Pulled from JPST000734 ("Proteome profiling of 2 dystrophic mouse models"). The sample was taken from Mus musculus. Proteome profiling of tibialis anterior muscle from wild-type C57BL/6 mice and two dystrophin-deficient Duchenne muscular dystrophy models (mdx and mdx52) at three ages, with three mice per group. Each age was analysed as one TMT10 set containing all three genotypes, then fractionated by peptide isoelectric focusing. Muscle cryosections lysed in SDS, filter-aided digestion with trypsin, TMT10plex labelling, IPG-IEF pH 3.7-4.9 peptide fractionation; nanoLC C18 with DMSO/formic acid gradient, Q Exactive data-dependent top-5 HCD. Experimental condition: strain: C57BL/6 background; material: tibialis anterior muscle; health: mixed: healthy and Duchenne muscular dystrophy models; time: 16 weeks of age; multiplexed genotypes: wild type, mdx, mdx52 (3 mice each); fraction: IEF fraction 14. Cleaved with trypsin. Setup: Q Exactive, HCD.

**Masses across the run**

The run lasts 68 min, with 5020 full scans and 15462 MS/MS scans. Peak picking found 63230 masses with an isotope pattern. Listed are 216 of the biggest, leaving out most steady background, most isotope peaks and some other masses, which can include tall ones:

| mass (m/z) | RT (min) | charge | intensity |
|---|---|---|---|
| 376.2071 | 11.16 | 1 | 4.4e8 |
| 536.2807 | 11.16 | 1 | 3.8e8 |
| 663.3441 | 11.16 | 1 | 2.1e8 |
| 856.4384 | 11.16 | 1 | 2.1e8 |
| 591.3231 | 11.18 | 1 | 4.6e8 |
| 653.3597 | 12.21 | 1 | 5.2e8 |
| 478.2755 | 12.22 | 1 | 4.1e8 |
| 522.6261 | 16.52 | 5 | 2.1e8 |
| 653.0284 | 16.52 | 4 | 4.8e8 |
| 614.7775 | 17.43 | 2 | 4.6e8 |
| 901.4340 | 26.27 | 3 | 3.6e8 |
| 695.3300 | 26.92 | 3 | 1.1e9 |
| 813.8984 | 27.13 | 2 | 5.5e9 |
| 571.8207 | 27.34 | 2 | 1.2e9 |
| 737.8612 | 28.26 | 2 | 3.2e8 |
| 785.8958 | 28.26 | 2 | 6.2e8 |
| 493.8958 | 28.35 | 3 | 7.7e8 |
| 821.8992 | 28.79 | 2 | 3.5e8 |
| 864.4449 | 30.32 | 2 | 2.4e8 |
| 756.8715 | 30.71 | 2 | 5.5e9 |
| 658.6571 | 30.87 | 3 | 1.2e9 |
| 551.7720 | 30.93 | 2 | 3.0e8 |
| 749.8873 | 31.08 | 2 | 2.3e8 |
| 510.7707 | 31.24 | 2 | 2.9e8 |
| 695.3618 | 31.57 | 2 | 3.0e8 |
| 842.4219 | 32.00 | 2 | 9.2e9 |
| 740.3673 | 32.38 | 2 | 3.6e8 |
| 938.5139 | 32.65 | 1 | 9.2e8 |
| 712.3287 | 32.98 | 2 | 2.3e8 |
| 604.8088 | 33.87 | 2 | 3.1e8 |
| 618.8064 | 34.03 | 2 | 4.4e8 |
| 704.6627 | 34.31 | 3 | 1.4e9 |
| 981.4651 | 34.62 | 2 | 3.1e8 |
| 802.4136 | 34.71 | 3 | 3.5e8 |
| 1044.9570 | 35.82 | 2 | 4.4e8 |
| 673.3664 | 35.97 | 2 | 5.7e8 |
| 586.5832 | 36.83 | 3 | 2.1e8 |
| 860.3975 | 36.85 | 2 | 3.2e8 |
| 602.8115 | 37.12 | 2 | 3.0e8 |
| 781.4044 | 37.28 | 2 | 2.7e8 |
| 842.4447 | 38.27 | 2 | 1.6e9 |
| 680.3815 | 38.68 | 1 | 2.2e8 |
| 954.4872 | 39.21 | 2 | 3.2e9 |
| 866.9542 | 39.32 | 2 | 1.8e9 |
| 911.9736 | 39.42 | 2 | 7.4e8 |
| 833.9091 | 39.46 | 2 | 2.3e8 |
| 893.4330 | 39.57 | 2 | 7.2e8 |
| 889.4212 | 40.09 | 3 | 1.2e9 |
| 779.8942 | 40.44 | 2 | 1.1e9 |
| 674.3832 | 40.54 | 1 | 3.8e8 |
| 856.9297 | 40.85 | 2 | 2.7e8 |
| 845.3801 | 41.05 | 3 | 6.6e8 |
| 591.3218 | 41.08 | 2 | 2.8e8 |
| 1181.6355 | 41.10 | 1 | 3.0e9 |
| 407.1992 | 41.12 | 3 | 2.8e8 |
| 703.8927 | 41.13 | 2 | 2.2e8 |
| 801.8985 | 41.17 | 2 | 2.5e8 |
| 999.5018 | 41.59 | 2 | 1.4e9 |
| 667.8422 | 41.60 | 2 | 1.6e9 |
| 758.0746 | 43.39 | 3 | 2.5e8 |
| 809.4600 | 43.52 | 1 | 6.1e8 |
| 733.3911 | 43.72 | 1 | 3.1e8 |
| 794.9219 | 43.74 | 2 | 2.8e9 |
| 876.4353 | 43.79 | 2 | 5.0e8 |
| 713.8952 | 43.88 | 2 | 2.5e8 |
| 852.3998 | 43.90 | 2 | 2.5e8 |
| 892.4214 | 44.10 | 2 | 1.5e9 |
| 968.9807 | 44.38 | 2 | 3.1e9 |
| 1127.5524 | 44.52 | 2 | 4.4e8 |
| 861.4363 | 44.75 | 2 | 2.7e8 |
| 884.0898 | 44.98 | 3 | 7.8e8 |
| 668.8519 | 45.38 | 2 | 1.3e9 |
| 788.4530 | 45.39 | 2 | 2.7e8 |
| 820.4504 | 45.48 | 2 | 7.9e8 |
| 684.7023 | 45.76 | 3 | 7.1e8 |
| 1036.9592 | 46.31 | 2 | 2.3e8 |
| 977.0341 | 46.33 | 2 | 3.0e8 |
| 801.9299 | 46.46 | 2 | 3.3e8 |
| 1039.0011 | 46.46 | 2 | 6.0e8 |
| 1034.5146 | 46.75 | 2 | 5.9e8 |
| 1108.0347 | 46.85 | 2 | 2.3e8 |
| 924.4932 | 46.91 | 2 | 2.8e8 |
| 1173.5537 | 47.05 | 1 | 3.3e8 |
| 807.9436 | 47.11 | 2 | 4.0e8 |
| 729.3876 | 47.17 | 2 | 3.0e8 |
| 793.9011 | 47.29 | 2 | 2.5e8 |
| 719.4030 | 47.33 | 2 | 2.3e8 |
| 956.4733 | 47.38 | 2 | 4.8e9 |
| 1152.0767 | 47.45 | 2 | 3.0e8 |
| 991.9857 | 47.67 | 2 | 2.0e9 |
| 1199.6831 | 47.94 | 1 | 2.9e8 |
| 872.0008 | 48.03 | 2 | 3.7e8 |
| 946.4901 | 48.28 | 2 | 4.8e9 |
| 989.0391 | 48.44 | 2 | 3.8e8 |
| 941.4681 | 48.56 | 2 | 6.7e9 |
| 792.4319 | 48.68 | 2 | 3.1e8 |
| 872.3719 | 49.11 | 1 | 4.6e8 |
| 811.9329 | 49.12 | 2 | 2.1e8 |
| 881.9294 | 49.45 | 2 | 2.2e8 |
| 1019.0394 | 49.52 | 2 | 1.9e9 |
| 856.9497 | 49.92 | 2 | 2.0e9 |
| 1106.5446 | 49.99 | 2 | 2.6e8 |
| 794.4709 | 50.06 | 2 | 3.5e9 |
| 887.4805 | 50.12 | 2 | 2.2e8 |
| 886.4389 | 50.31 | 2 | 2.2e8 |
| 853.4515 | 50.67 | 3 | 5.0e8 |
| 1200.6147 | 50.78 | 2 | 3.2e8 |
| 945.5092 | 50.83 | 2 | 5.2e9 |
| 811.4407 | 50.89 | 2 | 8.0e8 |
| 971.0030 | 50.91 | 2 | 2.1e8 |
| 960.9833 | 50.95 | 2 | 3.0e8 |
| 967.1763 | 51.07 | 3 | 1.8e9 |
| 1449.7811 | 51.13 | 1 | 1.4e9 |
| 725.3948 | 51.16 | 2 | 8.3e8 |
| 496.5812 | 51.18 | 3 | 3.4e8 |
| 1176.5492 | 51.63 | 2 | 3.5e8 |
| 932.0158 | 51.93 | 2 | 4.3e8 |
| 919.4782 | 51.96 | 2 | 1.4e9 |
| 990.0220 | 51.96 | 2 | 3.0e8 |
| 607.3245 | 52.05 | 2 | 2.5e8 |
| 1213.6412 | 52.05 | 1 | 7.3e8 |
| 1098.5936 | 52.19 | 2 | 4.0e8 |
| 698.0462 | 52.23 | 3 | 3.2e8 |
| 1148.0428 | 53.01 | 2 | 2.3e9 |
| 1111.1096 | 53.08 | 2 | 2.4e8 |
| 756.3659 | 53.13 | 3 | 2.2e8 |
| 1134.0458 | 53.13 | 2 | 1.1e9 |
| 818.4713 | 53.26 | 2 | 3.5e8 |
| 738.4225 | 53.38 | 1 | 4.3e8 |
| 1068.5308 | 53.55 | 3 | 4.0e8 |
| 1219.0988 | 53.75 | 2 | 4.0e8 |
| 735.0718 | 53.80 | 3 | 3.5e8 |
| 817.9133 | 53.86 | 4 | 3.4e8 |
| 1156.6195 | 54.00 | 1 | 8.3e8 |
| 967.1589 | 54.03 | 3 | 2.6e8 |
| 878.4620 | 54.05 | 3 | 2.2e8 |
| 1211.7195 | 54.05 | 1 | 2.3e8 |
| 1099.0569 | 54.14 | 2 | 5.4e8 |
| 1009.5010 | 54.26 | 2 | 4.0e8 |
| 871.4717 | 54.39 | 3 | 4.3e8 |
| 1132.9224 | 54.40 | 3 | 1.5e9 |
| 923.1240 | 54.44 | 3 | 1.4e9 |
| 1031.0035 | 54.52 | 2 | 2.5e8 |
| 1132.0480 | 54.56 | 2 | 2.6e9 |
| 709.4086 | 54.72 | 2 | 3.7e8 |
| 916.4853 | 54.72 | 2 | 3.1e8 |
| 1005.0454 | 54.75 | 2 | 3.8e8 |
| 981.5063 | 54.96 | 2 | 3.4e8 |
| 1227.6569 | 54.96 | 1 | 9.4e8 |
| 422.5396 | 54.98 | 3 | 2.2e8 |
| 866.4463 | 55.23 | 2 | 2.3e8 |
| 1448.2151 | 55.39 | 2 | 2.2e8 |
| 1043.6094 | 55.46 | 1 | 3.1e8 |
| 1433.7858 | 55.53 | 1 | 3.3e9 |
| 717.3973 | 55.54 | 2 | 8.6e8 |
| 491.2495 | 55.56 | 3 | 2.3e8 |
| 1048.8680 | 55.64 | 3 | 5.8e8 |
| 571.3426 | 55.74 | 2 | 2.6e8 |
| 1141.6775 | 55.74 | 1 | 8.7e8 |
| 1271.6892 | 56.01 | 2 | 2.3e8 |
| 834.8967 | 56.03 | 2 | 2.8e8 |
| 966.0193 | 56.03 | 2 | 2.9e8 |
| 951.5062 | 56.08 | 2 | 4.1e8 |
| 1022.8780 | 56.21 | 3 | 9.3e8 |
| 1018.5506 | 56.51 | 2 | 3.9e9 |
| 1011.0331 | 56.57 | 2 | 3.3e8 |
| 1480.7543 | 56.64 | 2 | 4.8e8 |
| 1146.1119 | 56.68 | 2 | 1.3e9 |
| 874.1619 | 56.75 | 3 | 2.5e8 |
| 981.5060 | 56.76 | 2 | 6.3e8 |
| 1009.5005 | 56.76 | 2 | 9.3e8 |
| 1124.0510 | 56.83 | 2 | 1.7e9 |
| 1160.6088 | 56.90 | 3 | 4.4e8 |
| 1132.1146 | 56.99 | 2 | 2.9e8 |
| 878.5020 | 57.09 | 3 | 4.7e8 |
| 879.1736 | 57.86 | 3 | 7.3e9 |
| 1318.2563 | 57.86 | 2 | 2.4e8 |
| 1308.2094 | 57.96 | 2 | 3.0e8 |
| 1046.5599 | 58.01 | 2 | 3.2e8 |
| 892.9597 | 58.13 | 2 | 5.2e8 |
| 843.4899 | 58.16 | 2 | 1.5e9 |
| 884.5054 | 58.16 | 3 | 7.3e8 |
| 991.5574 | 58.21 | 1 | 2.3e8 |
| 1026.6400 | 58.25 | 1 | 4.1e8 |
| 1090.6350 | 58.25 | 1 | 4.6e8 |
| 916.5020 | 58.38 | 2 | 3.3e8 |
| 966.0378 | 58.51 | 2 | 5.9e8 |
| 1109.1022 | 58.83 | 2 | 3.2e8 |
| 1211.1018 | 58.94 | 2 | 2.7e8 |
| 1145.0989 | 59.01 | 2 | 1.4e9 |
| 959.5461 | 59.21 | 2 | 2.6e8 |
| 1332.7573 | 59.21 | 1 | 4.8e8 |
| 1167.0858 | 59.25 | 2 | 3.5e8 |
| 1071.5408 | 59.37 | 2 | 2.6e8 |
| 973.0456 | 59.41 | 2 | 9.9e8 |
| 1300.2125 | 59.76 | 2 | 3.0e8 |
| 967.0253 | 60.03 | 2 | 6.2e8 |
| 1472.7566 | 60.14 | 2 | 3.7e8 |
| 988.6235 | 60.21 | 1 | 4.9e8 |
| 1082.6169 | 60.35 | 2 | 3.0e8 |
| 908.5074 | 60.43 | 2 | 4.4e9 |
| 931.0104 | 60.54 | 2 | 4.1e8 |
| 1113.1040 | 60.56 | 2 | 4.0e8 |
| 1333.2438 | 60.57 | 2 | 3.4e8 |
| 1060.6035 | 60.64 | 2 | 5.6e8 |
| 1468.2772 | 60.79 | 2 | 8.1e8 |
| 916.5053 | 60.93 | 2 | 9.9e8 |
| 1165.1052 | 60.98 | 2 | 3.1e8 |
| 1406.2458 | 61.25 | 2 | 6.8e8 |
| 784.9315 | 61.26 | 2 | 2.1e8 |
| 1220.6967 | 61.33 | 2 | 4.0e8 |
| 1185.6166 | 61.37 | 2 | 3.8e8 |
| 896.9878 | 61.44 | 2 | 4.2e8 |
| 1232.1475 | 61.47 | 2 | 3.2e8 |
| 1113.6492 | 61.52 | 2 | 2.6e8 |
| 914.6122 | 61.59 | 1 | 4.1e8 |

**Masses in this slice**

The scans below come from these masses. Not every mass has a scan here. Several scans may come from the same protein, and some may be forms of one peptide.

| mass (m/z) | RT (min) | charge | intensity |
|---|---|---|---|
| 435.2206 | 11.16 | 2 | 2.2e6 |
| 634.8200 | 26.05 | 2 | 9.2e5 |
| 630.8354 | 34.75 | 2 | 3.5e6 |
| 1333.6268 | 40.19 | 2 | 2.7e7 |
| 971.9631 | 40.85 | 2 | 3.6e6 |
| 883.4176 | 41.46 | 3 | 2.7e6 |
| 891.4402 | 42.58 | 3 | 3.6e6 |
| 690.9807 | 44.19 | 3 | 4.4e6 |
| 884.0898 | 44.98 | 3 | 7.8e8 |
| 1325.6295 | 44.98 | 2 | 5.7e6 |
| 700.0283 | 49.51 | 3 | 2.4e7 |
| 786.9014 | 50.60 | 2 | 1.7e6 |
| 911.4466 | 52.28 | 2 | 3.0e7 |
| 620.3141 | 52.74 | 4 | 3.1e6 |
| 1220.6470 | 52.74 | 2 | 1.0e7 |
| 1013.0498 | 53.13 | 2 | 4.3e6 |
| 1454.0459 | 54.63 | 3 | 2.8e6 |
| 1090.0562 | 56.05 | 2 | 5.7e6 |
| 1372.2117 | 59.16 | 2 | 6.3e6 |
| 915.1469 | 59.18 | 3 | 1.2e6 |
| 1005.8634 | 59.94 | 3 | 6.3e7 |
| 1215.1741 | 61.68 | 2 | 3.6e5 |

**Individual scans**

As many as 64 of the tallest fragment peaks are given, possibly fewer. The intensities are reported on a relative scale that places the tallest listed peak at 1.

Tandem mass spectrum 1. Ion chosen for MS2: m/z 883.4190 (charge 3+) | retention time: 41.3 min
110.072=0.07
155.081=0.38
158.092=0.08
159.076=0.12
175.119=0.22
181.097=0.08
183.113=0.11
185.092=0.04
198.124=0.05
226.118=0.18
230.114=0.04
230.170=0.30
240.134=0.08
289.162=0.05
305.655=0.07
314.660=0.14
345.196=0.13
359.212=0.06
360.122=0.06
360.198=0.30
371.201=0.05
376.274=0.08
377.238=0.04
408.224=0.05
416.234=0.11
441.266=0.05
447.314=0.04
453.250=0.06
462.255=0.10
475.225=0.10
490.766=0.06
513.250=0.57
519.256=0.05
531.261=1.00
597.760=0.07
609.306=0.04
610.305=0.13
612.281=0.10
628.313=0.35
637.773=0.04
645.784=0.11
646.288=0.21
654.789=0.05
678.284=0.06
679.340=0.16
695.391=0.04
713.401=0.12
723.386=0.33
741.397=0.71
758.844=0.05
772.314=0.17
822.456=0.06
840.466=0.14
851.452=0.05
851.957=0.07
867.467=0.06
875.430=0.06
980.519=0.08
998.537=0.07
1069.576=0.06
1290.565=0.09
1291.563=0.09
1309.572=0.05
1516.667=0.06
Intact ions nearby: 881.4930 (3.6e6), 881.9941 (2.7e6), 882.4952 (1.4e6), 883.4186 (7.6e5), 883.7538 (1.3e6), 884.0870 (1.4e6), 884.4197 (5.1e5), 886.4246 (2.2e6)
Peptide call: [TMT6plex]-DADPLVTGAP[Oxidation]GAPMD[Dehydrated]LQC[Carbamidomethyl]HDANR
Probability: 45%
Other possibilities: [TMT6plex]-DADPLVTGAPGAPM[Oxidation]D[Dehydrated]LQC[Carbamidomethyl]HDANR, 35%
From: Myomesin 2 (Myom2, Q14BI5), if the peptide is right
What each peak is for the leading candidate:
m/z 175.119: y1
m/z 289.162: y2
m/z 360.198: y3
m/z 475.225: y4
m/z 612.281: y5
m/z 772.314: y6
m/z 345.196: b1
m/z 416.234: b2
m/z 531.261: b3
m/z 628.313: b4
m/z 741.397: b5
m/z 840.466: b6
m/z 998.537: b8
m/z 1069.576: b9
m/z 158.092: y1-NH3
m/z 513.250: b3-H2O
m/z 610.305: b4-H2O
m/z 723.386: b5-H2O
m/z 822.456: b6-H2O
m/z 980.519: b8-H2O
m/z 713.401: a5
m/z 159.076: internal-TG
m/z 185.092: internal-AP[Oxidation]
m/z 226.118: internal-GAP
m/z 230.114: internal-TGA
m/z 110.072: imm. H
m/z 230.170: intact tag

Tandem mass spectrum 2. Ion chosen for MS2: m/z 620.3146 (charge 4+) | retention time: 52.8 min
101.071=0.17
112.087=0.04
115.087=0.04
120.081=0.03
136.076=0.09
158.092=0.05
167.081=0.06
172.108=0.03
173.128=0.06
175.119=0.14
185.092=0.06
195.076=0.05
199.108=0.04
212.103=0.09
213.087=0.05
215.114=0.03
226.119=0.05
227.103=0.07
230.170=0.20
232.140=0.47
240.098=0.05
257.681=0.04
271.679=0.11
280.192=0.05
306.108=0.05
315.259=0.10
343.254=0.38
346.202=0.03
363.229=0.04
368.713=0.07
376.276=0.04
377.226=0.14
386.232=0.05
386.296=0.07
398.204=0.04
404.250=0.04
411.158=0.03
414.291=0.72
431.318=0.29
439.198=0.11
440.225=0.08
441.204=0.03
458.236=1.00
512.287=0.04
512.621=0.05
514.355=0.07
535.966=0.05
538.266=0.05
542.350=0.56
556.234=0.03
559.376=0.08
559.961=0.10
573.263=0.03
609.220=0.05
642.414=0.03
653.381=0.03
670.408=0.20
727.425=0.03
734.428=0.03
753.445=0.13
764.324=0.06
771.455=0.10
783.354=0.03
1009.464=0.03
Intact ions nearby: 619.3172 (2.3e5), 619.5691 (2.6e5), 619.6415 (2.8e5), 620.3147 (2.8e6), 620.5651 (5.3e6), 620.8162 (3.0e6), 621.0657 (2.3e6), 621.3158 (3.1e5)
Peptide call: [TMT6plex]-LAQQTVATGVVNIDEVDPEGR with a calcium ion in place of two protons (+37.947 Da) (unlocalised)
Probability: 40%
From: Lamin-B2 (Lmnb2, P21619), if the peptide is right
What each peak is:
m/z 175.119: y1
m/z 232.140: y2
m/z 458.236: y4
m/z 573.263: y5
m/z 343.254: b1
m/z 414.291: b2
m/z 542.350: b3
m/z 670.408: b4
m/z 771.455: b5
m/z 158.092: y1-NH3
m/z 215.114: y2-NH3
m/z 440.225: y4-H2O
m/z 556.234: y5-NH3
m/z 653.381: b4-NH3
m/z 753.445: b5-H2O
m/z 315.259: a1
m/z 386.296: a2
m/z 514.355: a3
m/z 642.414: a4
m/z 185.092: internal-DP-CO
m/z 199.108: internal-PE-CO
m/z 213.087: internal-DP
m/z 227.103: internal-PE
m/z 101.071: imm. Q
m/z 112.087: imm. R-NH3
m/z 230.170: intact tag

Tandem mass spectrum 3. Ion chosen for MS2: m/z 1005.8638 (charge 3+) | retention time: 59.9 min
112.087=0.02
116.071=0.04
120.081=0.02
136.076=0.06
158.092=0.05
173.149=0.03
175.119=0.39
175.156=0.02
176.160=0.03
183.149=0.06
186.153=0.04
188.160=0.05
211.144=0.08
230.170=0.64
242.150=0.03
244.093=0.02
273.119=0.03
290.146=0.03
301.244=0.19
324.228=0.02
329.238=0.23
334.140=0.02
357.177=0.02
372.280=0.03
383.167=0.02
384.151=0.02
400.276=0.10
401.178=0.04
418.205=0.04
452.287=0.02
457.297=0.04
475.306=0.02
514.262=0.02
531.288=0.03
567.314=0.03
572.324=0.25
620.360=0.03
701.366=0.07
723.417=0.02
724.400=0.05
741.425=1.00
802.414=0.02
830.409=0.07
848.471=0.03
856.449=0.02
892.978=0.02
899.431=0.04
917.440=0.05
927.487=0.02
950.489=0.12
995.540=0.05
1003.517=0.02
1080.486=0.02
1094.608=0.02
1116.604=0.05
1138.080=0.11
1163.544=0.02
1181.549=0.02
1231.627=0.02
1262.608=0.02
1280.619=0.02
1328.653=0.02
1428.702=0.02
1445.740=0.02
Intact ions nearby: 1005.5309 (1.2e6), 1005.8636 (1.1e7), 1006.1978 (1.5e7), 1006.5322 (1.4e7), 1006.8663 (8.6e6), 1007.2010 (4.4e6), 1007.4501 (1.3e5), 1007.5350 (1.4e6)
Peptide call: [TMT6plex]-VAGDEESYTVFK[TMT6plex]DLFDPIIQDR
Probability: 99%
From: Creatine kinase M-type (Ckm, P07310)
What each peak is:
m/z 175.119: y1
m/z 290.146: y2
m/z 418.205: y3
m/z 531.288: y4
m/z 741.425: y6
m/z 856.449: y7
m/z 1003.517: y8
m/z 1116.604: y9
m/z 1231.627: y10
m/z 329.238: b1
m/z 400.276: b2
m/z 457.297: b3
m/z 572.324: b4
m/z 701.366: b5
m/z 830.409: b6
m/z 917.440: b7
m/z 1181.549: b9
m/z 1280.619: b10
m/z 892.978: b12²⁺
m/z 950.489: b13²⁺
m/z 1138.080: b16²⁺
m/z 158.092: y1-NH3
m/z 273.119: y2-NH3
m/z 401.178: y3-NH3
m/z 514.262: y4-NH3
m/z 723.417: y6-H2O
m/z 724.400: y6-NH3
m/z 899.431: b7-H2O
m/z 1163.544: b9-H2O
m/z 1262.608: b10-H2O
m/z 301.244: a1
m/z 372.280: a2
m/z 802.414: a6
m/z 183.149: internal-PI-CO
m/z 211.144: internal-PI
m/z 242.150: internal-IQ
m/z 244.093: internal-QD
m/z 324.228: internal-PII
m/z 357.177: internal-IQD
m/z 452.287: internal-PIIQ
m/z 567.314: internal-PIIQD
m/z 620.360: internal-FK[TMT6plex]D
m/z 112.087: imm. R-NH3
m/z 120.081: imm. F
m/z 136.076: imm. Y
m/z 230.170: intact tag

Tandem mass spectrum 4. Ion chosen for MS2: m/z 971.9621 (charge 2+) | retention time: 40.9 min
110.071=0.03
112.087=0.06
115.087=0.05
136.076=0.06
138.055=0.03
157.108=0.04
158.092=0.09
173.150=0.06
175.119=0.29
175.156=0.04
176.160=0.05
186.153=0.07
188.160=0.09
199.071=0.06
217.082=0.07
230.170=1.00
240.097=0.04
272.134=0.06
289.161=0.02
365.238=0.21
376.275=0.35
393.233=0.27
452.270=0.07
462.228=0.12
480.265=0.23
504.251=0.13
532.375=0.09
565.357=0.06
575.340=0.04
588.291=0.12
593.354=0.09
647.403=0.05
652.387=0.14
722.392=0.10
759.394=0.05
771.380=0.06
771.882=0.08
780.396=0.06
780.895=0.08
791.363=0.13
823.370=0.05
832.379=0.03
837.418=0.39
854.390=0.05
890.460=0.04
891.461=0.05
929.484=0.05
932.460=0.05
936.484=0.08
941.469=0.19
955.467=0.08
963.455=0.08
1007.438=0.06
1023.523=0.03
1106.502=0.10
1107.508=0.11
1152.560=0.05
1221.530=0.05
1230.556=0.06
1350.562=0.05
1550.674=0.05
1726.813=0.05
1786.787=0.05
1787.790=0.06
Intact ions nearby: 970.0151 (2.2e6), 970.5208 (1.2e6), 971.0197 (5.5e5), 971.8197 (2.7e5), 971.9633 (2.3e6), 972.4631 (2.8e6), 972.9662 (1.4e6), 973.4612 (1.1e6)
Peptide call: [TMT6plex]-YSLEDVSEASEQSNR
Probability: 99%
From: U5 small nuclear ribonucleoprotein TSSC4 (Tssc4, Q9JHE7)
What each peak is:
m/z 175.119: y1
m/z 289.161: y2
m/z 504.251: y4
m/z 791.363: y7
m/z 1007.438: y9
m/z 1106.502: y10
m/z 1221.530: y11
m/z 1350.562: y12
m/z 393.233: b1
m/z 480.265: b2
m/z 593.354: b3
m/z 722.392: b4
m/z 837.418: b5
m/z 936.484: b6
m/z 1023.523: b7
m/z 1152.560: b8
m/z 157.108: y1-H2O
m/z 158.092: y1-NH3
m/z 272.134: y2-NH3
m/z 575.340: b3-H2O
m/z 365.238: a1
m/z 452.270: a2
m/z 565.357: a3
m/z 963.455: precursor-NH3²⁺
m/z 199.071: internal-SE-H2O
m/z 217.082: internal-SE
m/z 112.087: imm. R-NH3
m/z 136.076: imm. Y
m/z 230.170: intact tag
m/z 1107.508: y10 M+1

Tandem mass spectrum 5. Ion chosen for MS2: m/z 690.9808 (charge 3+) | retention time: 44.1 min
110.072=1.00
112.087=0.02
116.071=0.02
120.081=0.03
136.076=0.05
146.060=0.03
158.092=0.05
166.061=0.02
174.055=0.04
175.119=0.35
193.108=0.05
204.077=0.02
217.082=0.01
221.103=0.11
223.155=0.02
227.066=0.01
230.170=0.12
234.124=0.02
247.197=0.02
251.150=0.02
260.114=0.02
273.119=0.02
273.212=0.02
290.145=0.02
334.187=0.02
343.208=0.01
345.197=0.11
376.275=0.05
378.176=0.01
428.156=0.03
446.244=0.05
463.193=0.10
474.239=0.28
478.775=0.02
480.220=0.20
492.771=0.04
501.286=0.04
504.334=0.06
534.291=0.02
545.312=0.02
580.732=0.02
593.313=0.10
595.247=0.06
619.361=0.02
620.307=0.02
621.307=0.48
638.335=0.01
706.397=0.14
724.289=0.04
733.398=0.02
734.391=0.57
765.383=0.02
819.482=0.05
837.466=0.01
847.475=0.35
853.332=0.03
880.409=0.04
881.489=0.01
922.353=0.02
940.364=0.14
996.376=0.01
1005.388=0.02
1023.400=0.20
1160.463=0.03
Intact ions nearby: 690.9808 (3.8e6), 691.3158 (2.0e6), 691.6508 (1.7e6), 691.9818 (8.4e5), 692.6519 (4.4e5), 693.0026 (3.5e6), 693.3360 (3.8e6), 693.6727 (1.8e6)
Peptide call: [TMT6plex]-DEFLLHM[Oxidation]SEEDW[Trp->Kynurenin]DR
Probability: 90%
From: (3R)-3-hydroxyacyl-CoA dehydrogenase (Hsd17b8, P50171)
What each peak is:
m/z 175.119: y1
m/z 290.145: y2
m/z 480.220: y3
m/z 595.247: y4
m/z 724.289: y5
m/z 853.332: y6
m/z 940.364: y7
m/z 345.197: b1
m/z 474.239: b2
m/z 621.307: b3
m/z 734.391: b4
m/z 847.475: b5
m/z 492.771: b6²⁺
m/z 158.092: y1-NH3
m/z 273.119: y2-NH3
m/z 463.193: y3-NH3
m/z 922.353: y7-H2O
m/z 1023.400: y8-CH4SO
m/z 1160.463: y9-CH4SO
m/z 446.244: a2
m/z 593.313: a3
m/z 706.397: a4
m/z 819.482: a5
m/z 217.082: internal-SE
m/z 223.155: internal-LH-CO
m/z 251.150: internal-LH
m/z 110.072: imm. H
m/z 112.087: imm. R-NH3
m/z 120.081: imm. F
m/z 230.170: intact tag

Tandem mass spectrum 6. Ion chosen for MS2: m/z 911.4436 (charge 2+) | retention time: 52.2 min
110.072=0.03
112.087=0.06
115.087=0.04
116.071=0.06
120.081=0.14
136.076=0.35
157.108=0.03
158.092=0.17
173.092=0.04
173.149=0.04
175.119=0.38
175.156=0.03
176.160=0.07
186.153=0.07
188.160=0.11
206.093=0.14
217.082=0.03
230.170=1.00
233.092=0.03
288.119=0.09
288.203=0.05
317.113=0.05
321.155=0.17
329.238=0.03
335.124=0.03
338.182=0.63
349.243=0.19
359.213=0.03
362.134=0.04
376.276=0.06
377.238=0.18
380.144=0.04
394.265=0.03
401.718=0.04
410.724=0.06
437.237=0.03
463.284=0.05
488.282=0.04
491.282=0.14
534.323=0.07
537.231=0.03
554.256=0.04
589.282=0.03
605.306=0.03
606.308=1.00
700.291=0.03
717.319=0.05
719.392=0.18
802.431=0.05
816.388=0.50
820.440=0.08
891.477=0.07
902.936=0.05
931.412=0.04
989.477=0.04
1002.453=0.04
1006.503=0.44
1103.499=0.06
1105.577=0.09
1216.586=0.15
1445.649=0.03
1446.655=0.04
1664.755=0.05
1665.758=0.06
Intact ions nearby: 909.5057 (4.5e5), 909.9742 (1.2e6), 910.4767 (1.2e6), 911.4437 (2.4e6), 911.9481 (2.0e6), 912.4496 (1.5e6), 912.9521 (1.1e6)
Peptide call: [TMT6plex]-FNDITADVYSEYR
Probability: 99%
From: Transmembrane anterior posterior transformation protein 1 (Tapt1, Q4VBD2)
What each peak is:
m/z 175.119: y1
m/z 338.182: y2
m/z 554.256: y4
m/z 717.319: y5
m/z 816.388: y6
m/z 931.412: y7
m/z 1002.453: y8
m/z 1103.499: y9
m/z 1216.586: y10
m/z 1445.649: y12
m/z 377.238: b1
m/z 491.282: b2
m/z 606.308: b3
m/z 719.392: b4
m/z 820.440: b5
m/z 891.477: b6
m/z 1006.503: b7
m/z 1105.577: b8
m/z 157.108: y1-H2O
m/z 158.092: y1-NH3
m/z 321.155: y2-NH3
m/z 537.231: y4-NH3
m/z 700.291: y5-NH3
m/z 589.282: b3-NH3
m/z 802.431: b5-H2O
m/z 989.477: b7-NH3
m/z 349.243: a1
m/z 463.284: a2
m/z 902.936: precursor-NH3²⁺
m/z 173.092: internal-TA
m/z 217.082: internal-SE
m/z 288.119: internal-TAD
m/z 362.134: internal-YSE-H2O
m/z 380.144: internal-YSE
m/z 112.087: imm. R-NH3
m/z 120.081: imm. F
m/z 136.076: imm. Y
m/z 230.170: intact tag
m/z 1446.655: y12 M+1

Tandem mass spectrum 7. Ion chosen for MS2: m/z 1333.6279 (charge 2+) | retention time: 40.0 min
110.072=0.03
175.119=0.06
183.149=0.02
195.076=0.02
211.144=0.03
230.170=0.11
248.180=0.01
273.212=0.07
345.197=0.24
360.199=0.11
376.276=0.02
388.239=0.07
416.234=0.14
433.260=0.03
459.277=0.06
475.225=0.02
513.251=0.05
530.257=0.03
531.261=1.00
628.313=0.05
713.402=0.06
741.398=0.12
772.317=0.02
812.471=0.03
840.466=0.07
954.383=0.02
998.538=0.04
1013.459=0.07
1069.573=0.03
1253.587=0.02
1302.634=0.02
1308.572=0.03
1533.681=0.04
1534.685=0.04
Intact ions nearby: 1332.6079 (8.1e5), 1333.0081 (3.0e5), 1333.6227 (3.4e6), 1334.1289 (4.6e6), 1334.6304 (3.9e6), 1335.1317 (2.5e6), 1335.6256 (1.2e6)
Peptide call: [TMT6plex]-DADPLVTGAPGAPM[Oxidation]DLQC[Carbamidomethyl]HDANR
Probability: 98%
From: Myomesin 2 (Myom2, Q14BI5)
What each peak is:
m/z 175.119: y1
m/z 360.199: y3
m/z 475.225: y4
m/z 772.317: y6
m/z 1013.459: y8
m/z 345.197: b1
m/z 416.234: b2
m/z 531.261: b3
m/z 628.313: b4
m/z 741.398: b5
m/z 840.466: b6
m/z 998.538: b8
m/z 1069.573: b9
m/z 1308.572: y11-CH4SO
m/z 1533.681: y14-CH4SO
m/z 513.251: b3-H2O
m/z 388.239: a2
m/z 713.402: a5
m/z 812.471: a6
m/z 183.149: internal-PL-CO
m/z 211.144: internal-PL
m/z 110.072: imm. H
m/z 230.170: intact tag
m/z 1534.685: y14-CH4SO M+1

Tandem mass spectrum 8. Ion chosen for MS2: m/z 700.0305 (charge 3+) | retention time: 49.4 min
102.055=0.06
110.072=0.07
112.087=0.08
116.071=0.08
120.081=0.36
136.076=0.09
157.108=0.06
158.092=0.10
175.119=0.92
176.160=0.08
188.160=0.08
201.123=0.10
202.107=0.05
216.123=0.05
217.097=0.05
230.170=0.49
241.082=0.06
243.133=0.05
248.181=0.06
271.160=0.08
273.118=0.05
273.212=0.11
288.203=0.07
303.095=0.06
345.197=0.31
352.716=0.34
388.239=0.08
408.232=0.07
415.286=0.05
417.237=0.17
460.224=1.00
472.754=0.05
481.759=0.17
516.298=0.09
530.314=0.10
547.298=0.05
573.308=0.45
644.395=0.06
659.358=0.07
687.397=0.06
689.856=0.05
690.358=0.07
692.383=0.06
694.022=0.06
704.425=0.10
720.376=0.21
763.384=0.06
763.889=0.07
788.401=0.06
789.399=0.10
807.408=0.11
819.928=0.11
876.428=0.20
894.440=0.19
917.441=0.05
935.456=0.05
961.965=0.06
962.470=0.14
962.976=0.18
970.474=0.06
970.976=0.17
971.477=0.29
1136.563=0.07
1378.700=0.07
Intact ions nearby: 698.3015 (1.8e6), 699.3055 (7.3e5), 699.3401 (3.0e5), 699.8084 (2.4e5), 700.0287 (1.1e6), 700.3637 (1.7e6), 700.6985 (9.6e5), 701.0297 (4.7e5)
Peptide call: [TMT6plex]-DDIFSSLEEEGK[TMT6plex]DR
Probability: 99%
From: Emerin (Emd, O08579)
What each peak is:
m/z 175.119: y1
m/z 704.425: y4
m/z 352.716: y4²⁺
m/z 417.237: y5²⁺
m/z 481.759: y6²⁺
m/z 1378.700: y10
m/z 689.856: y10²⁺
m/z 763.384: y11²⁺
m/z 819.928: y12²⁺
m/z 345.197: b1
m/z 460.224: b2
m/z 573.308: b3
m/z 720.376: b4
m/z 807.408: b5
m/z 894.440: b6
m/z 1136.563: b8
m/z 157.108: y1-H2O
m/z 158.092: y1-NH3
m/z 273.118: y2-NH3
m/z 687.397: y4-NH3
m/z 408.232: y5-H2O²⁺
m/z 472.754: y6-H2O²⁺
m/z 789.399: b5-H2O
m/z 876.428: b6-H2O
m/z 692.383: a4
m/z 694.022: precursor-H2O³⁺
m/z 201.123: internal-SL
m/z 243.133: internal-LE
m/z 415.286: internal-GK[TMT6plex]
m/z 530.314: internal-GK[TMT6plex]D
m/z 659.358: internal-EGK[TMT6plex]D
m/z 102.055: imm. E
m/z 112.087: imm. R-NH3
m/z 120.081: imm. F
m/z 230.170: intact tag
m/z 690.358: y10²⁺ M+1
m/z 763.889: y11²⁺ M+1

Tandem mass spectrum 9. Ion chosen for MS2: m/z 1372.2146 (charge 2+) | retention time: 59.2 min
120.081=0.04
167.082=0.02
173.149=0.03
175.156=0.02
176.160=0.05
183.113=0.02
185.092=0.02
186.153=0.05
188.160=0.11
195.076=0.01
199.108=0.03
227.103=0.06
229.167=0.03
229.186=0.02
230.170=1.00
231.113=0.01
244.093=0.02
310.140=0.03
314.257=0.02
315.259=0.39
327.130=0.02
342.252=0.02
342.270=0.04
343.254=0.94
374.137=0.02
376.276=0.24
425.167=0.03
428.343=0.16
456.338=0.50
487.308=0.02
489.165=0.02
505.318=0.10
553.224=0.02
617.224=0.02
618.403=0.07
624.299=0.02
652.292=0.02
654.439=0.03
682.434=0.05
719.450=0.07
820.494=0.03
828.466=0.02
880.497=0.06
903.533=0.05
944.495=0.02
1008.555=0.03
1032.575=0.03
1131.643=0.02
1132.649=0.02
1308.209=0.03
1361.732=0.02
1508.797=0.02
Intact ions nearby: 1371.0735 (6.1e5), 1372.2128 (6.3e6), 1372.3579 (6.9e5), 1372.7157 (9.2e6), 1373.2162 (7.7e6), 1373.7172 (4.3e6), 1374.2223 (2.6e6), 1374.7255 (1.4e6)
Peptide call: [TMT6plex]-LIPEM[Oxidation]DQVFTEVEM[Oxidation]TTLEK[TMT6plex]
Probability: 99%
From: Hypoxia up-regulated protein 1 (Hyou1, Q9JKR6)
What each peak is:
m/z 376.276: y1
m/z 505.318: y2
m/z 618.403: y3
m/z 719.450: y4
m/z 820.494: y5
m/z 343.254: b1
m/z 456.338: b2
m/z 682.434: b4
m/z 944.495: b6
m/z 487.308: y2-H2O
m/z 903.533: y6-CH4SO
m/z 1032.575: y7-CH4SO
m/z 1131.643: y8-CH4SO
m/z 1361.732: y10-CH4SO
m/z 1508.797: y11-CH4SO
m/z 880.497: b6-CH4SO
m/z 1008.555: b7-CH4SO
m/z 315.259: a1
m/z 428.343: a2
m/z 654.439: a4
m/z 199.108: internal-PE-CO
m/z 227.103: internal-PE
m/z 244.093: internal-DQ
m/z 374.137: internal-PEM[Oxidation]
m/z 489.165: internal-PEM[Oxidation]D
m/z 617.224: internal-PEM[Oxidation]DQ
m/z 120.081: imm. F
m/z 230.170: intact tag
m/z 1132.649: y8-CH4SO M+1

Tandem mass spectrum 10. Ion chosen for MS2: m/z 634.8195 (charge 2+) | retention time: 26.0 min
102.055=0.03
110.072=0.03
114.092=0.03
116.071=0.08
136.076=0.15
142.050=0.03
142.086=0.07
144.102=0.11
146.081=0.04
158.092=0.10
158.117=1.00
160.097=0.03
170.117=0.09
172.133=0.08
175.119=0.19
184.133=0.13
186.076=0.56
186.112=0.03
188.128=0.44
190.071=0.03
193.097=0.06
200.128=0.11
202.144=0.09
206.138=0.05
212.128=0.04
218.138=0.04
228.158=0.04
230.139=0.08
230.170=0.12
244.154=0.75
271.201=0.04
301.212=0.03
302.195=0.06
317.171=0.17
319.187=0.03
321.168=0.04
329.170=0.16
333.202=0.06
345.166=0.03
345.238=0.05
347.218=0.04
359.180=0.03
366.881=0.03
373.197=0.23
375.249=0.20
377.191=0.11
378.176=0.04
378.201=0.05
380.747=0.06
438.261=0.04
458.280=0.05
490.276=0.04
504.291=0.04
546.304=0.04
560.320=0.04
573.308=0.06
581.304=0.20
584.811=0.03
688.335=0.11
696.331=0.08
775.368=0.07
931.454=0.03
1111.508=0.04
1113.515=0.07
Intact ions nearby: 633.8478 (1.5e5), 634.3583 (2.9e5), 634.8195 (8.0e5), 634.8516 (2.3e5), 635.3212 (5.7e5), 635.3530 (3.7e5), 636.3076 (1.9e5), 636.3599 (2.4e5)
Peptide call: [TMT6plex]-K[Succinyl]DDSVGYR
Probability: 90%
From: ER membrane protein complex subunit 1 (Emc1, Q8C7X2)
What each peak is:
m/z 175.119: y1
m/z 581.304: y5
m/z 696.331: y6
m/z 458.280: b1
m/z 573.308: b2
m/z 688.335: b3
m/z 775.368: b4
m/z 931.454: b6
m/z 158.092: y1-NH3
m/z 377.191: y3-H2O
m/z 378.176: y3-NH3
m/z 136.076: imm. Y
m/z 230.170: intact tag

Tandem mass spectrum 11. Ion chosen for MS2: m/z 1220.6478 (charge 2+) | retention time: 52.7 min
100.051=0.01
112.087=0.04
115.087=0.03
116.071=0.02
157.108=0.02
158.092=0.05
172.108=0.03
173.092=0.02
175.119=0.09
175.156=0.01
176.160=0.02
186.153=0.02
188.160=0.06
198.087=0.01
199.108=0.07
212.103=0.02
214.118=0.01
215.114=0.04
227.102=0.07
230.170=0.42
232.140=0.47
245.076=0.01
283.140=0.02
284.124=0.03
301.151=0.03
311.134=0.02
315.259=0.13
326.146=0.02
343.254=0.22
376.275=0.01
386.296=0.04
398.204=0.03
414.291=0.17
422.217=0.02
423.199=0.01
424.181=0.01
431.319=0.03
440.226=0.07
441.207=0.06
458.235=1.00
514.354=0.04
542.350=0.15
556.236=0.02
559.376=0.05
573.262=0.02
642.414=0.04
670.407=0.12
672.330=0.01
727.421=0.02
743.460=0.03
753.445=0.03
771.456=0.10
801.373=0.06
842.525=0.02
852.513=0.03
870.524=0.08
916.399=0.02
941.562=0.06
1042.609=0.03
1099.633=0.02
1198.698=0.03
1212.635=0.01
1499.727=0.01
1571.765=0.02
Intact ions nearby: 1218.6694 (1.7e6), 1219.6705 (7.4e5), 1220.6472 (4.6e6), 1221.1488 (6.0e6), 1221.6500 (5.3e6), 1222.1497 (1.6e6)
Peptide call: [TMT6plex]-LAQQTVATGVVNIDEVDPEGR
Probability: 99%
From: Lamin-B2 (Lmnb2, P21619)
What each peak is:
m/z 175.119: y1
m/z 232.140: y2
m/z 458.235: y4
m/z 573.262: y5
m/z 672.330: y6
m/z 801.373: y7
m/z 916.399: y8
m/z 1499.727: y14
m/z 343.254: b1
m/z 414.291: b2
m/z 542.350: b3
m/z 670.407: b4
m/z 771.456: b5
m/z 870.524: b6
m/z 941.562: b7
m/z 1042.609: b8
m/z 1099.633: b9
m/z 1198.698: b10
m/z 157.108: y1-H2O
m/z 158.092: y1-NH3
m/z 215.114: y2-NH3
m/z 440.226: y4-H2O
m/z 441.207: y4-NH3
m/z 556.236: y5-NH3
m/z 753.445: b5-H2O
m/z 852.513: b6-H2O
m/z 315.259: a1
m/z 386.296: a2
m/z 514.354: a3
m/z 642.414: a4
m/z 743.460: a5
m/z 842.525: a6
m/z 173.092: internal-AT
m/z 199.108: internal-PE-CO
m/z 214.118: internal-VN
m/z 227.102: internal-PE
m/z 245.076: internal-DE
m/z 284.124: internal-PEG
m/z 112.087: imm. R-NH3
m/z 230.170: intact tag

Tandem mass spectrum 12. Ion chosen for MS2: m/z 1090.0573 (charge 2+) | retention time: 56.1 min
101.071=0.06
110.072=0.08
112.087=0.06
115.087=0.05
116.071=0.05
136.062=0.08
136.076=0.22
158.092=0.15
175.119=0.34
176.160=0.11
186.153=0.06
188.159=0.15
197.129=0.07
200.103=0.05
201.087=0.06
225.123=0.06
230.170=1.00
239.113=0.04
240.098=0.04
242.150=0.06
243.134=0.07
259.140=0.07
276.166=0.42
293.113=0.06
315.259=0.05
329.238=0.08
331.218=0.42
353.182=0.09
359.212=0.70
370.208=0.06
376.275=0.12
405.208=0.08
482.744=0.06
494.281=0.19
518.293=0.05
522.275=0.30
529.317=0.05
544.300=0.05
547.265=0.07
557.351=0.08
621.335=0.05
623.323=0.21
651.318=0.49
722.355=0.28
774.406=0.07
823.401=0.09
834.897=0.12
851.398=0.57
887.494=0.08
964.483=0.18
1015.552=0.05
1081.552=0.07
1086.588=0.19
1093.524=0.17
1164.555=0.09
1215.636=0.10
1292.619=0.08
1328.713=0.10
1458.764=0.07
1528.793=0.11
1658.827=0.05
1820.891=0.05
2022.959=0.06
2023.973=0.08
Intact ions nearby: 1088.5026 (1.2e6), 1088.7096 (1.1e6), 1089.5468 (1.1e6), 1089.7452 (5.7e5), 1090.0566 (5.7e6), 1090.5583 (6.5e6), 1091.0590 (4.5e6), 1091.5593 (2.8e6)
Peptide call: [TMT6plex]-EYEAELEAQLQQIETR
Probability: 99%
From: Nuclear distribution protein nudE homolog 1 (Nde1, Q9CZA6)
What each peak is:
m/z 175.119: y1
m/z 276.166: y2
m/z 405.208: y3
m/z 518.293: y4
m/z 774.406: y6
m/z 887.494: y7
m/z 1015.552: y8
m/z 1086.588: y9
m/z 1215.636: y10
m/z 1328.713: y11
m/z 1528.793: y13
m/z 1820.891: y15
m/z 359.212: b1
m/z 522.275: b2
m/z 651.318: b3
m/z 722.355: b4
m/z 851.398: b5
m/z 964.483: b6
m/z 1093.524: b7
m/z 1164.555: b8
m/z 1292.619: b9
m/z 158.092: y1-NH3
m/z 259.140: y2-NH3
m/z 331.218: a1
m/z 494.281: a2
m/z 623.323: a3
m/z 823.401: a5
m/z 1081.552: precursor-NH3²⁺
m/z 200.103: internal-AQ
m/z 201.087: internal-EA
m/z 225.123: internal-EL-H2O
m/z 242.150: internal-QL
m/z 243.134: internal-EL
m/z 293.113: internal-YE
m/z 370.208: internal-QLQ
m/z 101.071: imm. Q
m/z 112.087: imm. R-NH3
m/z 136.076: imm. Y
m/z 230.170: intact tag

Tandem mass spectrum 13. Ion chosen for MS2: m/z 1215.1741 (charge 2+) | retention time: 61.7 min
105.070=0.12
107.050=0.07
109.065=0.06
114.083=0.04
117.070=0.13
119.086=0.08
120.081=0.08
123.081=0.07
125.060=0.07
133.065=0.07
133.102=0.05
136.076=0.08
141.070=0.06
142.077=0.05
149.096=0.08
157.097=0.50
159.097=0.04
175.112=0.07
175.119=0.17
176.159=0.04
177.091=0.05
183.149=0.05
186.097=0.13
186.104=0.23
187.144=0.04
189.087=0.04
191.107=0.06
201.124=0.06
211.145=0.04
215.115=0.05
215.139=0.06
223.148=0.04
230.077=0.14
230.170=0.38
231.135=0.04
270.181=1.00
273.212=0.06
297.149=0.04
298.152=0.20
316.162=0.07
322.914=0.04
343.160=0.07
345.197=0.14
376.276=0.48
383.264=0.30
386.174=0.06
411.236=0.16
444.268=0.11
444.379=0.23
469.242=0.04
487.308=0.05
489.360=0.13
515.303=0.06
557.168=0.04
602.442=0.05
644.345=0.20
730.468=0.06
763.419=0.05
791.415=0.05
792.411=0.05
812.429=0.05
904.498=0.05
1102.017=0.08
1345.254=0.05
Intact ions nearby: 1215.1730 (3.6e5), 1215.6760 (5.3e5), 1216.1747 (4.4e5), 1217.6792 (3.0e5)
Peptide call: [TMT6plex]-DVAEFLYQVLIDSM[Oxidation]ALK[TMT6plex]
Probability: 99%
From: Signal recognition particle receptor subunit beta (Srprb, P47758)
What each peak is:
m/z 376.276: y1
m/z 489.360: y2
m/z 345.197: b1
m/z 444.268: b2
m/z 515.303: b3
m/z 644.345: b4
m/z 791.415: b5
m/z 904.498: b6
m/z 730.468: y5-CH4SO
m/z 487.308: a3
m/z 763.419: a5
m/z 120.081: imm. F
m/z 136.076: imm. Y
m/z 230.170: intact tag

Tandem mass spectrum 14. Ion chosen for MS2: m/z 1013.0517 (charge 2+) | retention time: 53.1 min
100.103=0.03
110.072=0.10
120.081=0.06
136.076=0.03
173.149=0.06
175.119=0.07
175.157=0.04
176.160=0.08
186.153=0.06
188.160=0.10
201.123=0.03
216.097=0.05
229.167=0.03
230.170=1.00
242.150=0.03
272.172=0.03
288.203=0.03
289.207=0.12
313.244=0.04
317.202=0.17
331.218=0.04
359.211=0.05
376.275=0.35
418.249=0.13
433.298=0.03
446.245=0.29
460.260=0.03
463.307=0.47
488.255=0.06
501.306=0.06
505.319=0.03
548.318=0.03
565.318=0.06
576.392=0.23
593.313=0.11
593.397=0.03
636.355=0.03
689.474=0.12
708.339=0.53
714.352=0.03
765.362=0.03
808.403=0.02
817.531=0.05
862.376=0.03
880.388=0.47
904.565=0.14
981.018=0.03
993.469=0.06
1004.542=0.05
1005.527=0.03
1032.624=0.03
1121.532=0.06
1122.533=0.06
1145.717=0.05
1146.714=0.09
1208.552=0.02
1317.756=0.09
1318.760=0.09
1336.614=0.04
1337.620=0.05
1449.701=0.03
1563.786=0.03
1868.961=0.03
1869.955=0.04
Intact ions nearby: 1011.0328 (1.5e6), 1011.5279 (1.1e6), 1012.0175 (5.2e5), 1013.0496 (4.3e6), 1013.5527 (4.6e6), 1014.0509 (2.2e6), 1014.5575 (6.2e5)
Peptide call: [TMT6plex]-SEFDGDLQSQLLSK[TMT6plex]
Probability: 99%
From: E3 ubiquitin-protein ligase MYCBP2 (Mycbp2, Q7TPH6)
What each peak is:
m/z 376.275: y1
m/z 463.307: y2
m/z 576.392: y3
m/z 689.474: y4
m/z 817.531: y5
m/z 904.565: y6
m/z 1032.624: y7
m/z 1145.717: y8
m/z 1317.756: y10
m/z 317.202: b1
m/z 446.245: b2
m/z 593.313: b3
m/z 708.339: b4
m/z 765.362: b5
m/z 880.388: b6
m/z 993.469: b7
m/z 1121.532: b8
m/z 1208.552: b9
m/z 1336.614: b10
m/z 1449.701: b11
m/z 862.376: b6-H2O
m/z 289.207: a1
m/z 418.249: a2
m/z 565.318: a3
m/z 1004.542: precursor-NH3²⁺
m/z 201.123: internal-LS
m/z 216.097: internal-QS
m/z 242.150: internal-LQ
m/z 120.081: imm. F
m/z 230.170: intact tag
m/z 1122.533: b8 M+1
m/z 1318.760: y10 M+1
m/z 1337.620: b10 M+1

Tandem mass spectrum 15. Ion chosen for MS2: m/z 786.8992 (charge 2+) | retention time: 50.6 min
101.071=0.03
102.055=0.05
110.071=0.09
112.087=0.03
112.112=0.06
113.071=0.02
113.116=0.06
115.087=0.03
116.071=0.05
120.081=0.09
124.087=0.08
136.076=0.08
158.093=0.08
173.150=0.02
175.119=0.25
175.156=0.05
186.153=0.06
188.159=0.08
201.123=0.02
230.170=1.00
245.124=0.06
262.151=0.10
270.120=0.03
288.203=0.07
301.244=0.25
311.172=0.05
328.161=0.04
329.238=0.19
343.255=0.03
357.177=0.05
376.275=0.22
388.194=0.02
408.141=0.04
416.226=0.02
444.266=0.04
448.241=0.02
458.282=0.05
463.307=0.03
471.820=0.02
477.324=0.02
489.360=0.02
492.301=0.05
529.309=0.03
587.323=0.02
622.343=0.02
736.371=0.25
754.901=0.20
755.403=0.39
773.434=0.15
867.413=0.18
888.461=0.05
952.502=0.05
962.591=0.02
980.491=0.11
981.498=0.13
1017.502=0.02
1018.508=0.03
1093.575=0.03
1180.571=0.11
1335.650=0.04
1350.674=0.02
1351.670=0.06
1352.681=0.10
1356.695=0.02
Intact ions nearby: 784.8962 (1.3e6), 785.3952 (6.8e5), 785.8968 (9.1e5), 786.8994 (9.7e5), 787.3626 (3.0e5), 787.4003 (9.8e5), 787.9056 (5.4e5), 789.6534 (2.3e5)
Peptide call: [TMT6plex]-VYEDMILAM[Oxidation]SR
Probability: 99%
From: Myomesin 2 (Myom2, Q14BI5)
What each peak is:
m/z 175.119: y1
m/z 262.151: y2
m/z 329.238: b1
m/z 492.301: b2
m/z 736.371: b4
m/z 867.413: b5
m/z 980.491: b6
m/z 1093.575: b7
m/z 158.093: y1-NH3
m/z 245.124: y2-NH3
m/z 416.226: y4-CH4SO
m/z 529.309: y5-CH4SO
m/z 773.434: y7-CH4SO
m/z 888.461: y8-CH4SO
m/z 1017.502: y9-CH4SO
m/z 1180.571: y10-CH4SO
m/z 301.244: a1
m/z 952.502: a6
m/z 754.901: precursor-CH4SO²⁺
m/z 408.141: internal-YED
m/z 102.055: imm. E
m/z 112.087: imm. R-NH3
m/z 136.076: imm. Y
m/z 230.170: intact tag
m/z 981.498: b6 M+1
m/z 1018.508: y9-CH4SO M+1

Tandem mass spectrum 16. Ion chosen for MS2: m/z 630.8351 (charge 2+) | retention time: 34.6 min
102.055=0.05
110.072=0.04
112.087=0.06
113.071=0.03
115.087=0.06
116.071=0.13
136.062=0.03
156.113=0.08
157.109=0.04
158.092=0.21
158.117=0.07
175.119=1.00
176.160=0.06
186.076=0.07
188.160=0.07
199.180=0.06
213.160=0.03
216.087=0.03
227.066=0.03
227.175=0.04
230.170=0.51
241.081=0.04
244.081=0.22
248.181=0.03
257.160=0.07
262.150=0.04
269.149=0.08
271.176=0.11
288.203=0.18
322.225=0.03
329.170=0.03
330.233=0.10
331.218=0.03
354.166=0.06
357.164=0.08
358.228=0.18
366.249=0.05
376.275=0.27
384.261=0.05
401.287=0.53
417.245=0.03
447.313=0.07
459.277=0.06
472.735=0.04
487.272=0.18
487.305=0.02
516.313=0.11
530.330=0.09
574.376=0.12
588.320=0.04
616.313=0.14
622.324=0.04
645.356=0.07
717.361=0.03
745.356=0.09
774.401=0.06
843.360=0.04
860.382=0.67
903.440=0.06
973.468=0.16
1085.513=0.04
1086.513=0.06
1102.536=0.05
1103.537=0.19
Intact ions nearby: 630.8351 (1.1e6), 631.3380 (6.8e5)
Peptide call: [TMT6plex]-QEEEDLLR
Probability: 99%
From: Inhibitor of nuclear factor kappa-B kinase-interacting protein (Ikbip, Q9DBZ1)
What each peak is:
m/z 175.119: y1
m/z 288.203: y2
m/z 401.287: y3
m/z 516.313: y4
m/z 645.356: y5
m/z 774.401: y6
m/z 903.440: y7
m/z 358.228: b1
m/z 487.272: b2
m/z 616.313: b3
m/z 745.356: b4
m/z 860.382: b5
m/z 973.468: b6
m/z 157.109: y1-H2O
m/z 158.092: y1-NH3
m/z 271.176: y2-NH3
m/z 384.261: y3-NH3
m/z 843.360: b5-NH3
m/z 330.233: a1
m/z 459.277: a2
m/z 588.320: a3
m/z 717.361: a4
m/z 622.324: precursor-NH3²⁺
m/z 199.180: internal-LL-CO
m/z 227.175: internal-LL
m/z 102.055: imm. E
m/z 112.087: imm. R-NH3
m/z 230.170: intact tag

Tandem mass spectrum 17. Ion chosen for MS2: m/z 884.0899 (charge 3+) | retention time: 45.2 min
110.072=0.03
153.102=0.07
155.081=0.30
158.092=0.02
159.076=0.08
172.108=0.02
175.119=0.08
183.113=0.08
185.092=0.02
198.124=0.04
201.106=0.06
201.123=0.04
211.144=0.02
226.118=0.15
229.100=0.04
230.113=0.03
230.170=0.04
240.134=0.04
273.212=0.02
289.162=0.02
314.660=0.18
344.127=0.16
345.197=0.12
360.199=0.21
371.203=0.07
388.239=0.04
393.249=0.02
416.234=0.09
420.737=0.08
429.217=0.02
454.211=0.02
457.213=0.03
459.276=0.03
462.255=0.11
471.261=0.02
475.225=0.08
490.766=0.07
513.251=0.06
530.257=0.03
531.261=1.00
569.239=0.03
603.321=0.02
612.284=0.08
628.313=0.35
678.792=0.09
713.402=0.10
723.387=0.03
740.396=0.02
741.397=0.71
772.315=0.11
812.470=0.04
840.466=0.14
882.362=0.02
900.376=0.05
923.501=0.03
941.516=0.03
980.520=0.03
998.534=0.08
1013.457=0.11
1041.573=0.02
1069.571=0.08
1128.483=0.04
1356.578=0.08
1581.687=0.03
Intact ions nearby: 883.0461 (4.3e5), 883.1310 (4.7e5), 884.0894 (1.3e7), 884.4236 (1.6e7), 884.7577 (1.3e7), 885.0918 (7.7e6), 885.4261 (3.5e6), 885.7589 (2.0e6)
Relative to scan 7, this peptide measures about 15.99 Da lighter. Recurring here: scan 7's b6, b8, b9, y1, y3, y4, y6 and y8.
Peptide call: [TMT6plex]-DADPLVTGAPGAPMDLQC[Carbamidomethyl]HDANR
Probability: 99%
From: Myomesin 2 (Myom2, Q14BI5)
What each peak is:
m/z 175.119: y1
m/z 289.162: y2
m/z 360.199: y3
m/z 475.225: y4
m/z 612.284: y5
m/z 772.315: y6
m/z 900.376: y7
m/z 1013.457: y8
m/z 1128.483: y9
m/z 1356.578: y11
m/z 678.792: y11²⁺
m/z 1581.687: y14
m/z 345.197: b1
m/z 416.234: b2
m/z 531.261: b3
m/z 628.313: b4
m/z 741.397: b5
m/z 840.466: b6
m/z 941.516: b7
m/z 998.534: b8
m/z 1069.571: b9
m/z 158.092: y1-NH3
m/z 457.213: y4-H2O
m/z 882.362: y7-H2O
m/z 513.251: b3-H2O
m/z 723.387: b5-H2O
m/z 923.501: b7-H2O
m/z 980.520: b8-H2O
m/z 388.239: a2
m/z 713.402: a5
m/z 812.470: a6
m/z 1041.573: a9
m/z 155.081: internal-PG
m/z 159.076: internal-TG
m/z 183.113: internal-VT-H2O
m/z 201.106: internal-PM-CO
m/z 201.123: internal-VT
m/z 211.144: internal-PL
m/z 226.118: internal-GAP
m/z 229.100: internal-PM
m/z 230.113: internal-TGA
m/z 344.127: internal-PMD
m/z 454.211: internal-PGAPM
m/z 569.239: internal-PGAPMD
m/z 110.072: imm. H
m/z 230.170: intact tag

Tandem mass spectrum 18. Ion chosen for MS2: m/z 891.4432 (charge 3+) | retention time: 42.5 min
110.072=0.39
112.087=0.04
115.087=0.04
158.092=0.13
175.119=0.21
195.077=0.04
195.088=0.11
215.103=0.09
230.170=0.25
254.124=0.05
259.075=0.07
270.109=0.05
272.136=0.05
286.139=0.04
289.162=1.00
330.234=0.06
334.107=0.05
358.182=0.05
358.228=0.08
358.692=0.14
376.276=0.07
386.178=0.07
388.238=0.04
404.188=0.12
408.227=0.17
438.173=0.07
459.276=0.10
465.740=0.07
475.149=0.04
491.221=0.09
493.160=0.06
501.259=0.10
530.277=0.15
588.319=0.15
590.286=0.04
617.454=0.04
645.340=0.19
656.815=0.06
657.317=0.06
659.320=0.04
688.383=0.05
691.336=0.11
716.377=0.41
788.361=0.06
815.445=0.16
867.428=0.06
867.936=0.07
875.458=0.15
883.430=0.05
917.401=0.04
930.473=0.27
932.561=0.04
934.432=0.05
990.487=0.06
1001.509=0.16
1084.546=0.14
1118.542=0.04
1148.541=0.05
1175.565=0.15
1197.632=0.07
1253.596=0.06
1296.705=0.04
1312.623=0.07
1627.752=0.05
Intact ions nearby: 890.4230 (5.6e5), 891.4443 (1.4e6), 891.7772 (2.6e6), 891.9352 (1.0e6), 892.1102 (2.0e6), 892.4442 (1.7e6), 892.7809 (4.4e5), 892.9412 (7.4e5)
Peptide call: [TMT6plex]-GTAEGAVDAM[Oxidation]LVHGQDAITVSN[Deamidated]GGR
Probability: 99%
From: ER membrane protein complex subunit 1 (Emc1, Q8C7X2)
What each peak is:
m/z 175.119: y1
m/z 289.162: y3
m/z 404.188: y4
m/z 491.221: y5
m/z 590.286: y6
m/z 691.336: y7
m/z 875.458: y9
m/z 990.487: y10
m/z 1118.542: y11
m/z 1175.565: y12
m/z 1312.623: y13
m/z 656.815: y13²⁺
m/z 388.238: b2
m/z 459.276: b3
m/z 588.319: b4
m/z 645.340: b5
m/z 716.377: b6
m/z 815.445: b7
m/z 930.473: b8
m/z 1001.509: b9
m/z 1148.541: b10
m/z 158.092: y1-NH3
m/z 272.136: y3-NH3
m/z 386.178: y4-H2O
m/z 1084.546: b10-CH4SO
m/z 1197.632: b11-CH4SO
m/z 1296.705: b12-CH4SO
m/z 688.383: a6
m/z 195.088: internal-HG
m/z 215.103: internal-VD
m/z 286.139: internal-AVD
m/z 334.107: internal-DAM[Oxidation]
m/z 438.173: internal-HGQD
m/z 110.072: imm. H
m/z 112.087: imm. R-NH3
m/z 230.170: intact tag
m/z 657.317: y13²⁺ M+1

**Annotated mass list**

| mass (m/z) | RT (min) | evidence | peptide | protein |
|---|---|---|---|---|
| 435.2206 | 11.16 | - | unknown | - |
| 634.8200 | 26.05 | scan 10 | [TMT6plex]-K[Succinyl]DDSVGYR | Emc1 |
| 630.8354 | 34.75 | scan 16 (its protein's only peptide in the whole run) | [TMT6plex]-QEEEDLLR | Ikbip (rests on one peptide) |
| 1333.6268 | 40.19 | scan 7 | [TMT6plex]-DADPLVTGAPGAPM[Oxidation]DLQC[Carbamidomethyl]HDANR | Myom2 |
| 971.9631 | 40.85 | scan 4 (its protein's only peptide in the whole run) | [TMT6plex]-YSLEDVSEASEQSNR | Tssc4 (rests on one peptide) |
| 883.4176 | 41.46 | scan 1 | [TMT6plex]-DADPLVTGAP[Oxidation]GAPMD[Dehydrated]LQC[Carbamidomethyl]HDANR (only a guess) | Myom2, if the peptide is right |
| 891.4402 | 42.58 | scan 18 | [TMT6plex]-GTAEGAVDAM[Oxidation]LVHGQDAITVSN[Deamidated]GGR | Emc1 |
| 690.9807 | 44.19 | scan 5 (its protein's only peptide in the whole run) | [TMT6plex]-DEFLLHM[Oxidation]SEEDW[Trp->Kynurenin]DR | Hsd17b8 (rests on one peptide) |
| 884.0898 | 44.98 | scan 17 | [TMT6plex]-DADPLVTGAPGAPMDLQC[Carbamidomethyl]HDANR | Myom2 |
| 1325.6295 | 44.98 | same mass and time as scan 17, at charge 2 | [TMT6plex]-DADPLVTGAPGAPMDLQC[Carbamidomethyl]HDANR | Myom2 |
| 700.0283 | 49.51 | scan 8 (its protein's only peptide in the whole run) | [TMT6plex]-DDIFSSLEEEGK[TMT6plex]DR | Emd (rests on one peptide) |
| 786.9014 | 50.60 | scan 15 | [TMT6plex]-VYEDMILAM[Oxidation]SR | Myom2 |
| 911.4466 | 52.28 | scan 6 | [TMT6plex]-FNDITADVYSEYR | Tapt1 |
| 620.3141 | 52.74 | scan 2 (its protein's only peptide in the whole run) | [TMT6plex]-LAQQTVATGVVNIDEVDPEGR, carrying a calcium ion in place of two protons (+37.947 Da) at an undetermined site (only a guess) | Lmnb2, if the peptide is right (rests on one peptide) |
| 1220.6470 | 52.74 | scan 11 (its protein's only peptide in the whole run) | [TMT6plex]-LAQQTVATGVVNIDEVDPEGR | Lmnb2 (rests on one peptide) |
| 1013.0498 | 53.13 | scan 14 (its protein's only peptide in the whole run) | [TMT6plex]-SEFDGDLQSQLLSK[TMT6plex] | Mycbp2 (rests on one peptide) |
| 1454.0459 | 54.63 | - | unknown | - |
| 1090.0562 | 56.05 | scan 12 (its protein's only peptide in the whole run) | [TMT6plex]-EYEAELEAQLQQIETR | Nde1 (rests on one peptide) |
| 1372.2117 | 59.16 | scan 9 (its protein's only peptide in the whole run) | [TMT6plex]-LIPEM[Oxidation]DQVFTEVEM[Oxidation]TTLEK[TMT6plex] | Hyou1 (rests on one peptide) |
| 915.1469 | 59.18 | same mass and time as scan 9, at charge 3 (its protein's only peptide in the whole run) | [TMT6plex]-LIPEM[Oxidation]DQVFTEVEM[Oxidation]TTLEK[TMT6plex] | Hyou1 (rests on one peptide) |
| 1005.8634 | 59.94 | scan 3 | [TMT6plex]-VAGDEESYTVFK[TMT6plex]DLFDPIIQDR | Ckm |
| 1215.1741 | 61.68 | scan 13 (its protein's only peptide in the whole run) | [TMT6plex]-DVAEFLYQVLIDSM[Oxidation]ALK[TMT6plex] | Srprb (rests on one peptide) |

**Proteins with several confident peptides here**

- Scans 7, 15 and 17: 2 peptides of Myomesin 2 (Myom2, Q14BI5). These scans cover residues 374-396 and 1219-1229 of its 1463 residues. Scan 1 may belong here too.
- Scans 10 and 18: 2 peptides of ER membrane protein complex subunit 1 (Emc1, Q8C7X2). These scans cover residues 82-106 and 414-421 of its 997 residues.